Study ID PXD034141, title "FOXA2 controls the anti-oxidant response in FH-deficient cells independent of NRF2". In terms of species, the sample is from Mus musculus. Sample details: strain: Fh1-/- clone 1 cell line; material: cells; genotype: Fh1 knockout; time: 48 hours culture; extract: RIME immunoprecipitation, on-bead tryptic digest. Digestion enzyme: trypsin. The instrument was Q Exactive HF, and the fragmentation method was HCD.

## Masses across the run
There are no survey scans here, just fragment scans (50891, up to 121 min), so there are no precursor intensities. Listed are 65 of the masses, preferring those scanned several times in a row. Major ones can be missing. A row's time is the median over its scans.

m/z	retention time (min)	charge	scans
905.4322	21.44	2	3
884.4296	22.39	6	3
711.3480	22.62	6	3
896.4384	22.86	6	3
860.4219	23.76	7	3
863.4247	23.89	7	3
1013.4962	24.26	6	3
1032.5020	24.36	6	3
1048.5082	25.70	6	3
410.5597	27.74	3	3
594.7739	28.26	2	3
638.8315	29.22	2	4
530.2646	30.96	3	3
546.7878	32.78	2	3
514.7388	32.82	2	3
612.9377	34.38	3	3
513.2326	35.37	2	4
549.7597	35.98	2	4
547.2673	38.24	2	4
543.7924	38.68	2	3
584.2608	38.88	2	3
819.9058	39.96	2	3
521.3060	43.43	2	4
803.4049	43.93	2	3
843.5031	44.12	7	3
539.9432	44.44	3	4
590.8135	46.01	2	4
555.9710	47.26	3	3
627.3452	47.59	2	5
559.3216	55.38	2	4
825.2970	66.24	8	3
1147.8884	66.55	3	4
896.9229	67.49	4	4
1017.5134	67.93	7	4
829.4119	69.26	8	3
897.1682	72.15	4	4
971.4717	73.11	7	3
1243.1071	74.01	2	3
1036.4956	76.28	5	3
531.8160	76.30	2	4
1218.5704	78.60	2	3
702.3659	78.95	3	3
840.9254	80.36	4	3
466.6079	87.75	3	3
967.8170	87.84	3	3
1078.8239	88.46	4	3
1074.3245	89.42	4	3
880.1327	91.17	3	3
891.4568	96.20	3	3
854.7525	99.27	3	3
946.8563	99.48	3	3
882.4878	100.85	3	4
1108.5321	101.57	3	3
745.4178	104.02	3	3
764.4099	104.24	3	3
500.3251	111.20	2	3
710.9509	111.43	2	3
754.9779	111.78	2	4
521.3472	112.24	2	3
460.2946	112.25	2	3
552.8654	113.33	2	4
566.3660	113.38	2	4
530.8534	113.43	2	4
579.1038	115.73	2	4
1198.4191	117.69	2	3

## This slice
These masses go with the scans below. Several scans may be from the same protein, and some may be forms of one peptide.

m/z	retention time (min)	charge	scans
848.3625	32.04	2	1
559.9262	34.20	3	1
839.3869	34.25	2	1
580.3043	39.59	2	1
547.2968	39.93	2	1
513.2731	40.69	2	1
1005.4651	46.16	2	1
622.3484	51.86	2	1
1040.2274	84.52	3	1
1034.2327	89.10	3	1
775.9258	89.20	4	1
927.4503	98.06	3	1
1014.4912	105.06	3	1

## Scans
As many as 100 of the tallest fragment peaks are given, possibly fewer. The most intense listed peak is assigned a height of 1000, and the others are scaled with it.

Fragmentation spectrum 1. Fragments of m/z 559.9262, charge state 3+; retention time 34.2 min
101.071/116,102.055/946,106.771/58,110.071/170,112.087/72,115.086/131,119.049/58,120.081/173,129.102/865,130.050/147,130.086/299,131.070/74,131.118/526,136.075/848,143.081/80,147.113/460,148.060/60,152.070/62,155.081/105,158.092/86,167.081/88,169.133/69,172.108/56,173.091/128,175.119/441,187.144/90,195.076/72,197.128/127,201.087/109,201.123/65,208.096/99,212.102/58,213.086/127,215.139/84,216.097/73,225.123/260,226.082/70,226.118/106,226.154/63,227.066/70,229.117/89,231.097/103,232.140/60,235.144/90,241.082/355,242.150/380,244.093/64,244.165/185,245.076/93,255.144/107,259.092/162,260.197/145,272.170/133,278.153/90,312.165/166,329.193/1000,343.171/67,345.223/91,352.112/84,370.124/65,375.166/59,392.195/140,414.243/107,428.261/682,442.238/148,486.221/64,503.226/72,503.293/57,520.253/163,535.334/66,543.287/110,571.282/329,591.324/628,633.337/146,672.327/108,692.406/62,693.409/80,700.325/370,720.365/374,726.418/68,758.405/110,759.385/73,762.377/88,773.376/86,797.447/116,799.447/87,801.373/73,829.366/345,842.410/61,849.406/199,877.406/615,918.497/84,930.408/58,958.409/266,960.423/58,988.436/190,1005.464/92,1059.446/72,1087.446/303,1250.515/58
Fragment assignments: Imm-E = 102.055; Imm-R-NH3 = 112.087; Imm-Y = 136.075; y1-NH3 = 158.092; y1 = 175.119; y2-NH3 = 255.144; y2 = 272.170; y3-NH3 = 312.165; y3 = 329.193; b3 = 343.171; a4 = 414.243; y4 = 428.261; b4 = 442.238; a5 = 543.287; b5 = 571.282; y5 = 591.324; a6 = 672.327; b6 = 700.325; y6 = 720.365; a7 = 801.373; b7 = 829.366; y7 = 849.406; a8 = 930.408; b8 = 958.409; b9 = 1087.446; b10 = 1250.515
Likeliest peptide: GREVEEEEEYVGPR
How sure: confident, 99%
Not ruled out: none in contention

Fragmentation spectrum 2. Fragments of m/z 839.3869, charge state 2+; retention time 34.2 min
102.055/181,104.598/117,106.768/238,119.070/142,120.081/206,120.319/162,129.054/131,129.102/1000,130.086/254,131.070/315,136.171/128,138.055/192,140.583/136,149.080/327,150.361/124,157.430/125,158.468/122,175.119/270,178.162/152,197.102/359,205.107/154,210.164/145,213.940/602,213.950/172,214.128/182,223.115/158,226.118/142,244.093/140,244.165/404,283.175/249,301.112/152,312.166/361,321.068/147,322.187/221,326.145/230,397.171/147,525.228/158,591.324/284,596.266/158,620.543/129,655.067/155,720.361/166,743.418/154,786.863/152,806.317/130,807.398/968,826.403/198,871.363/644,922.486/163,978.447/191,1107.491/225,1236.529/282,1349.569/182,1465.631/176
Same neutral mass as scan 1, in a different charge state and at about the same time. The peaks in common include scan 1's y1, y5 and y6.
Fragment assignments: Imm-E = 102.055; y1 = 175.119; b2-NH3 = 197.102; b2 = 214.128; y3-NH3 = 312.166; b3-NH3 = 326.145; y5 = 591.324; y6 = 720.361; y8 = 978.447; y9 = 1107.491; y10 = 1236.529; b11 = 1349.569
Likeliest peptide: GREVEEEEEYVGPR
How sure: confident, 99%
Not ruled out: none in contention

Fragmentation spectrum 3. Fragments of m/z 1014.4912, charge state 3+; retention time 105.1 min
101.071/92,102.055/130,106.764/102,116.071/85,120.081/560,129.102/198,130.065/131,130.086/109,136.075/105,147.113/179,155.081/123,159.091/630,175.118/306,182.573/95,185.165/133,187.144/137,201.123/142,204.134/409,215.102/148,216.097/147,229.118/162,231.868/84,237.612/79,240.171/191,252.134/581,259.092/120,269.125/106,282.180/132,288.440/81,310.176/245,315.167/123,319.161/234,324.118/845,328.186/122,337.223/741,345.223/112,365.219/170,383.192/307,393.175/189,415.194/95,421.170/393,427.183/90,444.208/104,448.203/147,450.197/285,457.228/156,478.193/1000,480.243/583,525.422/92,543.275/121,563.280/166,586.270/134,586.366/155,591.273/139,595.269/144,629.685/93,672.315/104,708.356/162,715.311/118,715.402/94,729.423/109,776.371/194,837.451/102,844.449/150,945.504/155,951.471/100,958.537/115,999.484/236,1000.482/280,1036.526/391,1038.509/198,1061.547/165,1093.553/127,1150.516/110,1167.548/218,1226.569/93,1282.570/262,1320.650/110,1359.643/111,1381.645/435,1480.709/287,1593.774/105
Fragment assignments: Imm-Q = 101.071; Imm-E = 102.055; Imm-F = 120.081; y1-H2O = 129.102; y1-NH3 = 130.086; y1 = 147.113; Imm-W = 159.091; y2 = 204.134; int(PPG) = 252.134; int(TNV) = 315.167; y3 = 319.161; b3 = 324.118; int(PPGI) = 365.219; int(PGID) = 383.192; a4 = 393.175; int(VEW) = 415.194; b4 = 421.170; int(DLTN) = 444.208; y4 = 448.203; a5 = 450.197; b5 = 478.193; int(PPGID) = 480.243; a6 = 563.280; b6 = 591.273; y5 = 595.269; y6 = 708.356; y8 = 951.471; y9 = 1038.509; y10-NH3 = 1150.516; y10 = 1167.548; y11 = 1282.570; y12 = 1381.645; y13 = 1480.709
Likeliest peptide: (-17.03)-QDPPGIDLTNVEWLVVDESDKLFEDGK
How sure: confident, 99%
Not ruled out: none in contention

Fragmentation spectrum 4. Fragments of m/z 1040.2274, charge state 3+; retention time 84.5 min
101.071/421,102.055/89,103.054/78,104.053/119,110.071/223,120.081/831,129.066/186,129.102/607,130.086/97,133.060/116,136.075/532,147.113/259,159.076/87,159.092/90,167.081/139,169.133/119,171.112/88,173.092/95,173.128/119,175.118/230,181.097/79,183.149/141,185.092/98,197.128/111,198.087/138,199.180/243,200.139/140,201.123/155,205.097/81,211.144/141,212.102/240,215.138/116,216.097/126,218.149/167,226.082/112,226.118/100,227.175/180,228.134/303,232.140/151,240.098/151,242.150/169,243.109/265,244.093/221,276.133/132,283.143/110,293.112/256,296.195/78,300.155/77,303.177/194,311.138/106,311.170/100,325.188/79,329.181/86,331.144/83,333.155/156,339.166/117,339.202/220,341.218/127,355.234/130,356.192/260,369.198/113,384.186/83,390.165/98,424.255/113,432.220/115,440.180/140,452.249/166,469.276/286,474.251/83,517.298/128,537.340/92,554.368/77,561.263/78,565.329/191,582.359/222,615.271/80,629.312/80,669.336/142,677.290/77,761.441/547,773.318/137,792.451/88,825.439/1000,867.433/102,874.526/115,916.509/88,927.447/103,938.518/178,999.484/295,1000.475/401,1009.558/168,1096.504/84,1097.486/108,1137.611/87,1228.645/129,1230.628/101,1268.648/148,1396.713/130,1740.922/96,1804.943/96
Fragment assignments: Imm-Q = 101.071; Imm-M = 104.053; Imm-H = 110.071; Imm-F = 120.081; y1 = 175.118; a2 = 199.180; b2 = 227.175; y2 = 232.140; int(DAG) = 244.093; int(AGF) = 276.133; int(LDA) = 300.155; int(QVP) = 325.188; int(MQA) = 331.144; int(GFQ) = 333.155; int(PIQ) = 339.202; int(NIL) = 341.218; b3 = 355.234; int(LQN) = 356.192; y3 = 369.198; int(GFQV) = 432.220; b4-NH3 = 452.249; b4 = 469.276; a5 = 554.368; b5-NH3 = 565.329; b5 = 582.359; y5 = 629.312; int(PIQMQA) = 669.336; y7-CH4SO = 761.441; b7-H2O = 792.451; y7 = 825.439; y8-CH4SO = 874.526; b9 = 938.518; y9 = 1009.558; y10 = 1137.611; y11 = 1268.648; y12 = 1396.713; y16 = 1804.943
Likeliest peptide: LLQNILDAGFQVPTPIQMQAIPVM(+15.99)LHGR with an M+2 precursor
How sure: fairly confident, 90%
Not ruled out: LLQNILDAGFQ(+0.98)VPTPIQMQAIPVM(+15.99)LHGR with an M+1 precursor [doubtful, 10%]

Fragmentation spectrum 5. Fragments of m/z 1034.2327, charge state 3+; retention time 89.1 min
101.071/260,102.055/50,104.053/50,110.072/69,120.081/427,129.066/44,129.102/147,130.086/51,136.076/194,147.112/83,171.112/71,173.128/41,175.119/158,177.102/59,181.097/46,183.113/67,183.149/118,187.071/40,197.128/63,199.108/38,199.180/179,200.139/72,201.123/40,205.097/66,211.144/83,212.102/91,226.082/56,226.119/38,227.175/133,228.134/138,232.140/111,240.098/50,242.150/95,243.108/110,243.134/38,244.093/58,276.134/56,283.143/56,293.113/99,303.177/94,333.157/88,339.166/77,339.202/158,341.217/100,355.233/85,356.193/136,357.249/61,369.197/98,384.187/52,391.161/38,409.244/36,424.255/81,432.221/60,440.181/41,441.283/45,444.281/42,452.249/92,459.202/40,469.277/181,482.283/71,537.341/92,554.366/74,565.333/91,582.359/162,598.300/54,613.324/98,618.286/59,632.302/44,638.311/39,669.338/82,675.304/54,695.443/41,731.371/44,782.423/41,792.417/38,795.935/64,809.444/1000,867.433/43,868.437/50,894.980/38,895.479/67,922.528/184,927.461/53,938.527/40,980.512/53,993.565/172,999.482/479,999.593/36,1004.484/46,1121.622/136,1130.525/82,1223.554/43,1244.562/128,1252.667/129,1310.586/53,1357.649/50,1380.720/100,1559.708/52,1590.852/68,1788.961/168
Fragment assignments: Imm-Q = 101.071; Imm-M = 104.053; Imm-H = 110.072; Imm-F = 120.081; int(AG) = 129.066; int(PT-CO) = 171.112; y1 = 175.119; int(GF-CO) = 177.102; int(PT-H2O) = 181.097; int(PI-CO) = 183.149; int(DA) = 187.071; int(VP) = 197.128; int(PT) = 199.108; a2 = 199.180; int(NI-CO) = 200.139; int(GF) = 205.097; int(PI) = 211.144; b2 = 227.175; int(NI) = 228.134; y2 = 232.140; int(LQ) = 242.150; int(QN) = 243.108; int(DAG) = 244.093; int(FQ) = 276.134; int(GFQ) = 333.157; int(PIQ) = 339.202; int(NIL) = 341.217; b3 = 355.233; int(LQN) = 356.193; y3 = 369.197; int(DAGF) = 391.161; int(PTPI) = 409.244; int(GFQV) = 432.221; a4 = 441.283; b4-NH3 = 452.249; int(QMQA) = 459.202; b4 = 469.277; y4 = 482.283; a5 = 554.366; b5-NH3 = 565.333; b5 = 582.359; int(PIQMQ) = 598.300; y5 = 613.324; int(PIQMQA) = 669.338; b6 = 695.443; y7-NH3 = 792.417; y14++ = 795.935; y7 = 809.444; y16++ = 894.980; y16++ isotope = 895.479; y8 = 922.528; b9 = 938.527; y9 = 993.565; y10 = 1121.622; y11 = 1252.667; y12 = 1380.720; y14 = 1590.852; y16 = 1788.961
Likeliest peptide: LLQNILDAGFQVPTPIQMQAIPVMLHGR
How sure: confident, 99%
Not ruled out: none in contention

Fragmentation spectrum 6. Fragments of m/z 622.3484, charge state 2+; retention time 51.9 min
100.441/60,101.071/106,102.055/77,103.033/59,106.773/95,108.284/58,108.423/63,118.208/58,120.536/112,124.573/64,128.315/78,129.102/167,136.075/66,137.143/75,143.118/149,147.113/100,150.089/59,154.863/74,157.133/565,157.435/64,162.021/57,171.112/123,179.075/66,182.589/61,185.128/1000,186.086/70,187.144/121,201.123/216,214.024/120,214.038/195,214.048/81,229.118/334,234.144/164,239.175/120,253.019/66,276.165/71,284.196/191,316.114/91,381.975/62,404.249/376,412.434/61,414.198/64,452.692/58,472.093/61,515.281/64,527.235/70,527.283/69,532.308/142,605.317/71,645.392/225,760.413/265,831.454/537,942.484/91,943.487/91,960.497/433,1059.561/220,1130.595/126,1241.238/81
Fragment assignments: Imm-Q = 101.071; Imm-E = 102.055; y1-H2O = 129.102; int(AV-CO) = 143.118; y1 = 147.113; a2 = 157.133; int(AV) = 171.112; b2 = 185.128; int(QG) = 186.086; int(LS) = 201.123; int(VE) = 229.118; y2 = 234.144; b3 = 284.196; int(EAD) = 316.114; y4 = 404.249; int(DLQG) = 414.198; y5-NH3 = 515.281; y5 = 532.308; y6 = 645.392; y7 = 760.413; y8 = 831.454; y9-H2O = 942.484; y9-H2O isotope = 943.487; y9 = 960.497; y10 = 1059.561; y11 = 1130.595
Likeliest peptide: IAVEADLQGLSK
How sure: confident, 99%
Not ruled out: none in contention

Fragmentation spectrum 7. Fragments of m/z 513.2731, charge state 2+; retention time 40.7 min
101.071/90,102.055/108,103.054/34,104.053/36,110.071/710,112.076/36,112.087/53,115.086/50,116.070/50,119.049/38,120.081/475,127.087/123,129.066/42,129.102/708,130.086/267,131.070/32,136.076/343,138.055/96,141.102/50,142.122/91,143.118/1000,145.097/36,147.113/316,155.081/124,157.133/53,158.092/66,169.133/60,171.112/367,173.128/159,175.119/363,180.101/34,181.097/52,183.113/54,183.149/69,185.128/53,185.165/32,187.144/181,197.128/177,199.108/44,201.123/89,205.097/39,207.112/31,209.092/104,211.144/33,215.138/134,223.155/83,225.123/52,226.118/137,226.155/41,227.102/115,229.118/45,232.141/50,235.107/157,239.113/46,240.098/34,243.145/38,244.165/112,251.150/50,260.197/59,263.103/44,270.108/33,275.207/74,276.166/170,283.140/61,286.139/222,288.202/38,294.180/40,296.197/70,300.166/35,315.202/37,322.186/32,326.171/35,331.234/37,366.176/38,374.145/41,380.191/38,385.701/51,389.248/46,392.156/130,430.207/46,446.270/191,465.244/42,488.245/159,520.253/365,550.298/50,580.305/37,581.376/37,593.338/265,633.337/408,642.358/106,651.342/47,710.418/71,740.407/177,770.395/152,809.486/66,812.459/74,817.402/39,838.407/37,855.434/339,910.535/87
Fragment assignments: Imm-F = 120.081; y1-H2O = 129.102; y1-NH3 = 130.086; a2 = 143.118; y1 = 147.113; b2 = 171.112; y2 = 275.207; b3 = 286.139; int(GNK) = 300.166; y3 = 389.248; y4 = 446.270; y5 = 593.338; y6 = 740.407; y7-NH3 = 838.407; y7 = 855.434
Likeliest peptide: GLDFFGNKK
How sure: confident, 99%
Not ruled out: none in contention

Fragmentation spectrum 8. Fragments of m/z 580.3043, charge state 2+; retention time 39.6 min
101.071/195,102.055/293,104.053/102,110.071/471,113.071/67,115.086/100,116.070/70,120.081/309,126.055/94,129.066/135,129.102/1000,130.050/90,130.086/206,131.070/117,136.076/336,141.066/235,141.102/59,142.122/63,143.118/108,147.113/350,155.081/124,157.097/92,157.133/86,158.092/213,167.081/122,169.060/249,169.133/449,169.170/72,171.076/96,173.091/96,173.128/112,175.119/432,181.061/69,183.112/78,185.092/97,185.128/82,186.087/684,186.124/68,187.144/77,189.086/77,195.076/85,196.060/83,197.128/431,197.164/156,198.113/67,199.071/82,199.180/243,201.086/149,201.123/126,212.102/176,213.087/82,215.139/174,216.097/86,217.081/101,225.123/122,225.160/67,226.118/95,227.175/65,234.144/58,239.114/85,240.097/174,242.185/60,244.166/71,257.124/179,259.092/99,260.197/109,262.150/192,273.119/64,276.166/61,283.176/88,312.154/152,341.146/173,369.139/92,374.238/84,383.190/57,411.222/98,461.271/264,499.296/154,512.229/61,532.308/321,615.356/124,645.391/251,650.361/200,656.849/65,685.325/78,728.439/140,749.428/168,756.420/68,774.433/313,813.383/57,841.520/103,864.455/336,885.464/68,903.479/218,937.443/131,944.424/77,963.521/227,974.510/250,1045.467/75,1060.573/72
Fragment assignments: Imm-E = 102.055; y1-H2O = 129.102; y1-NH3 = 130.086; y1 = 147.113; a2 = 158.092; b2-NH3 = 169.060; b2 = 186.087; b3-H2O = 239.114; b3-NH3 = 240.097; y2-H2O = 242.185; b3 = 257.124; y2 = 260.197; int(ASN) = 273.119; b4-NH3 = 369.139; y3 = 374.238; y4 = 461.271; y5 = 532.308; y6 = 645.391; y7-H2O = 756.420; y7 = 774.433; y8-H2O = 885.464; y8 = 903.479; y9 = 974.510
Likeliest peptide: ANAEELASNLK
How sure: fairly confident, 90%
Not ruled out: none in contention

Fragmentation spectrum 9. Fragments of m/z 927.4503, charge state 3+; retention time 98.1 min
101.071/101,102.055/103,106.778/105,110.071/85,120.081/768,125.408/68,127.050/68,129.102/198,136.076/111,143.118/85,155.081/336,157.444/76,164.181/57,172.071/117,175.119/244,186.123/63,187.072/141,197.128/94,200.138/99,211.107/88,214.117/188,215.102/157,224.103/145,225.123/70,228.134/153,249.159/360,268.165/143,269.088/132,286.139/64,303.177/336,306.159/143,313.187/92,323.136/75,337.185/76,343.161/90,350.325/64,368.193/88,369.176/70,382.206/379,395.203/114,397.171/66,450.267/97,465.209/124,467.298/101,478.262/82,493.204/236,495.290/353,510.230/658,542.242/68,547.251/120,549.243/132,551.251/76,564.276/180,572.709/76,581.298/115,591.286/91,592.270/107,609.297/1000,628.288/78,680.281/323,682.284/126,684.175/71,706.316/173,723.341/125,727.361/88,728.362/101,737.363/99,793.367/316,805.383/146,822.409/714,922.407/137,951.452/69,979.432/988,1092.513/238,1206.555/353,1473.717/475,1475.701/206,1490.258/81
Fragment assignments: Imm-Q = 101.071; Imm-E = 102.055; int(PG) = 155.081; int(GN) = 172.071; y1 = 175.119; int(NV-CO) = 186.123; int(DA) = 187.072; a2 = 197.128; int(LN-CO) = 200.138; int(NV) = 214.117; int(VD) = 215.102; b2 = 225.123; int(LN) = 228.134; int(PGL) = 268.165; int(VDA) = 286.139; y2 = 306.159; int(VNV) = 313.187; int(NVE) = 343.161; int(PGLN) = 382.206; b5-NH3 = 493.204; int(PGLNL) = 495.290; b5 = 510.230; y4 = 549.243; b6-H2O = 591.286; b6-NH3 = 592.270; b6 = 609.297; y5 = 680.281; b7-NH3 = 706.316; b7 = 723.341; y13-H2O++ = 728.362; y13++ = 737.363; y6 = 793.367; b8-NH3 = 805.383; b8 = 822.409; y7 = 922.407; b9 = 951.452; y8 = 979.432; y9 = 1092.513; y10 = 1206.555; y13 = 1473.717
Likeliest peptide: (-17.03)-QLGNNVNVEVDAAPGLNLGEIMNEMR
How sure: confident, 99%
Not ruled out: none in contention

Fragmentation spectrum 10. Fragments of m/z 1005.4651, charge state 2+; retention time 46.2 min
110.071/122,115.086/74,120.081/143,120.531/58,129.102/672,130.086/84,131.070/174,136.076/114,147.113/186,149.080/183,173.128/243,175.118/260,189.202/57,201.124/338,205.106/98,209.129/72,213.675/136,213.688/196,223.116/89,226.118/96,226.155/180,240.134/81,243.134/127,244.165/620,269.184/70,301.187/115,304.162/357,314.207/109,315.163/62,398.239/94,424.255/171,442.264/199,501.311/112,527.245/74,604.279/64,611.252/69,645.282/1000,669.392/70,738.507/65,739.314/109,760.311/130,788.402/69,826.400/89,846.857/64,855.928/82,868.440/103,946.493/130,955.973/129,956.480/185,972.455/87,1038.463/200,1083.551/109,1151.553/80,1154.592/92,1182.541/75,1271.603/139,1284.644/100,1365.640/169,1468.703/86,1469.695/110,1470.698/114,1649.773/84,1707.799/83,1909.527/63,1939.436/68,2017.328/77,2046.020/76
Fragment assignments: Imm-H = 110.071; y1 = 175.118; y2 = 304.162; b6 = 611.252; y5 = 645.282; b7 = 739.314; y6 = 760.311; y8 = 972.455; b10 = 1038.463; b11 = 1151.553; y10-H2O = 1182.541; y11 = 1271.603; b13 = 1365.640
Likeliest peptide: MAGVDHQAEVIVDPEDER
How sure: fairly confident, 90%
Not ruled out: none in contention

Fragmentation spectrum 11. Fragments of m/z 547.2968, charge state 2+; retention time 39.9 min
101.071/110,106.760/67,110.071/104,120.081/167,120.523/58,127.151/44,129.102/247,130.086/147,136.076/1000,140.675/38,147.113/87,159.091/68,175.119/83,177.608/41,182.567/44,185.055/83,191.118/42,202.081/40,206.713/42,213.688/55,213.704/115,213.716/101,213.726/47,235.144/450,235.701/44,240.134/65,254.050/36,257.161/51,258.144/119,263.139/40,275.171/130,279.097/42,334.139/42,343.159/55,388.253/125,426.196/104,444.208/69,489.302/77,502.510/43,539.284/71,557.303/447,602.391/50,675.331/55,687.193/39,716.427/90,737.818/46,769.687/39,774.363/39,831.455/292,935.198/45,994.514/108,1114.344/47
Fragment assignments: Imm-Q = 101.071; y1-H2O = 129.102; y1-NH3 = 130.086; Imm-Y = 136.076; y1 = 147.113; a2 = 235.144; y2-H2O = 257.161; y2-NH3 = 258.144; b2 = 263.139; y2 = 275.171; int(YD) = 279.097; int(DNL) = 343.159; y3 = 388.253; int(DNLT) = 444.208; y4 = 489.302; y5 = 602.391; y6 = 716.427; y7 = 831.455; y8 = 994.514
Likeliest peptide: VYDNLTLQK
How sure: confident, 99%
Not ruled out: none in contention

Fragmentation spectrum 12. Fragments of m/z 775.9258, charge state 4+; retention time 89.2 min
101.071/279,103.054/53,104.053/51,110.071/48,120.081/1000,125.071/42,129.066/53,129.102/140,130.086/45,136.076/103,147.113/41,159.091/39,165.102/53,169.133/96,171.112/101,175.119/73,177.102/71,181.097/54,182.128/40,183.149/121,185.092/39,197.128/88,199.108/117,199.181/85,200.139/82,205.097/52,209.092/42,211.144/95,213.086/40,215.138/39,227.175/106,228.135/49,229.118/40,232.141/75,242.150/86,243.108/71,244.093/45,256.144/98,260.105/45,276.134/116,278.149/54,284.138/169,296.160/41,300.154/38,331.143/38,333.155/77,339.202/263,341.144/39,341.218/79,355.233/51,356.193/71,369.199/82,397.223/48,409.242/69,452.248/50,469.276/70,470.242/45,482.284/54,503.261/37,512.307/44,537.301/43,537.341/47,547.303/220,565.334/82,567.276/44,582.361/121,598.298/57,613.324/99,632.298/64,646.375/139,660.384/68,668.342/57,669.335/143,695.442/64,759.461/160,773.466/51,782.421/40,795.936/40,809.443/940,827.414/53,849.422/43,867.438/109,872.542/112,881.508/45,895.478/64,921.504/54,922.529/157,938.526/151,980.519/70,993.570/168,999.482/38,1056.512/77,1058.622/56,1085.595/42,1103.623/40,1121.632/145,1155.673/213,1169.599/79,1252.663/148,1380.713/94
The same neutral mass as scan 5, in a different charge state and at about the same time. Shared peaks include that scan's y5, y7, y8, y9, y10, y11, y12 and y14++.
Fragment assignments: Imm-Q = 101.071; Imm-M = 104.053; Imm-H = 110.071; Imm-F = 120.081; int(AG) = 129.066; int(VP-CO) = 169.133; y1 = 175.119; int(GF-CO) = 177.102; int(PT-H2O) = 181.097; int(PI-CO) = 183.149; int(VP) = 197.128; int(PT) = 199.108; a2 = 199.181; int(NI-CO) = 200.139; int(GF) = 205.097; int(PI) = 211.144; b2 = 227.175; int(NI) = 228.135; int(LD) = 229.118; y2 = 232.141; int(LQ) = 242.150; int(QN) = 243.108; int(DAG) = 244.093; int(QM) = 260.105; int(FQ) = 276.134; int(PTP-H2O) = 278.149; int(PTP) = 296.160; int(LDA) = 300.154; int(MQA) = 331.143; int(GFQ) = 333.155; int(PIQ) = 339.202; int(NIL) = 341.218; b3 = 355.233; int(LQN) = 356.193; y3 = 369.199; int(PTPI) = 409.242; b4-NH3 = 452.248; b4 = 469.276; int(PIQM) = 470.242; y4 = 482.284; int(PTPIQ) = 537.301; b5-NH3 = 565.334; b5 = 582.361; int(PIQMQ) = 598.298; y5 = 613.324; int(PTPIQM) = 668.342; int(PIQMQA) = 669.335; b6 = 695.442; y14++ = 795.936; y7 = 809.443; b8 = 881.508; b9-NH3 = 921.504; y8 = 922.529; b9 = 938.526; y9 = 993.570; b10 = 1085.595; y10 = 1121.632; y11 = 1252.663; y12 = 1380.713
Likeliest peptide: LLQNILDAGFQVPTPIQMQAIPVMLHGR
How sure: confident, 99%
Not ruled out: none in contention
Likely interfering peptide: LGPVTETETQLPWILVGETLK, charge 3, m/z 775.43; its peaks: y1 = 147.113; b2 = 171.112; y6 = 646.375; y7 = 759.461; b8 = 827.414; y8 = 872.542; b10 = 1056.512; y9 = 1058.622; y10 = 1155.673; b11 = 1169.599

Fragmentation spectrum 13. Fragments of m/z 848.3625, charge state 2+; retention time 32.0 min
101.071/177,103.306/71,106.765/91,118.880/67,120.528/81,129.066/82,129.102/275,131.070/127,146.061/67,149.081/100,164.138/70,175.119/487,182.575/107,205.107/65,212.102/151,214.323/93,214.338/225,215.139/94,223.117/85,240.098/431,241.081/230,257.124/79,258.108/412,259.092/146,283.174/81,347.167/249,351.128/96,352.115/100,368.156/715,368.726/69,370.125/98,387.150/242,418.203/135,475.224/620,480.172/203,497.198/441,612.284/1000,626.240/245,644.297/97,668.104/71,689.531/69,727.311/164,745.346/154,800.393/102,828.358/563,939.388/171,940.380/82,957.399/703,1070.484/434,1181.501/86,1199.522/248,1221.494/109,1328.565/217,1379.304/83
Fragment assignments: Imm-Q = 101.071; int(GA) = 129.066; y1 = 175.119; a2 = 212.102; b2 = 240.098; int(EE-H2O) = 241.081; int(QQ) = 257.124; int(QE) = 258.108; int(EE) = 259.092; y3 = 347.167; b3-NH3 = 351.128; b3 = 368.156; int(QEE) = 387.150; y4 = 418.203; y5 = 475.224; b4-NH3 = 480.172; b4 = 497.198; y6 = 612.284; b5 = 626.240; y7 = 727.311; y8 = 828.358; y9-H2O = 939.388; y9-NH3 = 940.380; y9 = 957.399; y10 = 1070.484; y11 = 1199.522; b10 = 1221.494; y12 = 1328.565
Likeliest peptide: (-17.03)-QQQEELETDHGAGDR
How sure: confident, 99%
Not ruled out: none in contention

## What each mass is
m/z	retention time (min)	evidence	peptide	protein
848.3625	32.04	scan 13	(-17.03)-QQQEELETDHGAGDR	Bysl
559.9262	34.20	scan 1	GREVEEEEEYVGPR	Bysl
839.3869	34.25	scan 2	GREVEEEEEYVGPR	Bysl
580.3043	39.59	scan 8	ANAEELASNLK	Ddx42
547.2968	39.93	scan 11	VYDNLTLQK	Krt20 (or a close relative)
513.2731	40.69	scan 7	GLDFFGNKK	Ddx52
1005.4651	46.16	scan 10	MAGVDHQAEVIVDPEDER	Bysl
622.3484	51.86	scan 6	IAVEADLQGLSK	Krt20 (or a close relative)
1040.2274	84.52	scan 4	LLQNILDAGFQVPTPIQMQAIPVM(+15.99)LHGR with an M+2 precursor	Ddx52
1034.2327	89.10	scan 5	LLQNILDAGFQVPTPIQMQAIPVMLHGR	Ddx52
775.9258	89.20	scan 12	LLQNILDAGFQVPTPIQMQAIPVMLHGR	Ddx52
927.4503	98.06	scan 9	(-17.03)-QLGNNVNVEVDAAPGLNLGEIMNEMR	Krt20 (or a close relative)
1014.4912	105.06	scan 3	(-17.03)-QDPPGIDLTNVEWLVVDESDKLFEDGK	Ddx52

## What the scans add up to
- Scans 1, 2, 10 and 13: 3 peptides of Bystin (Bysl, O54825). These scans cover residues 39-52, 63-77 and 113-130 of its 436 residues.
- Scans 3, 4, 5, 7 and 12: 3 peptides of Probable ATP-dependent RNA helicase DDX52 (Ddx52, Q8K301). These scans cover residues 45-53, 177-204 and 303-329 of its 598 residues.
- Scans 6, 9 and 11: 3 peptides of Keratin, type I cytoskeletal 20 (Krt20, Q9D312). These scans cover residues 174-194 and 225-250 of its 431 residues.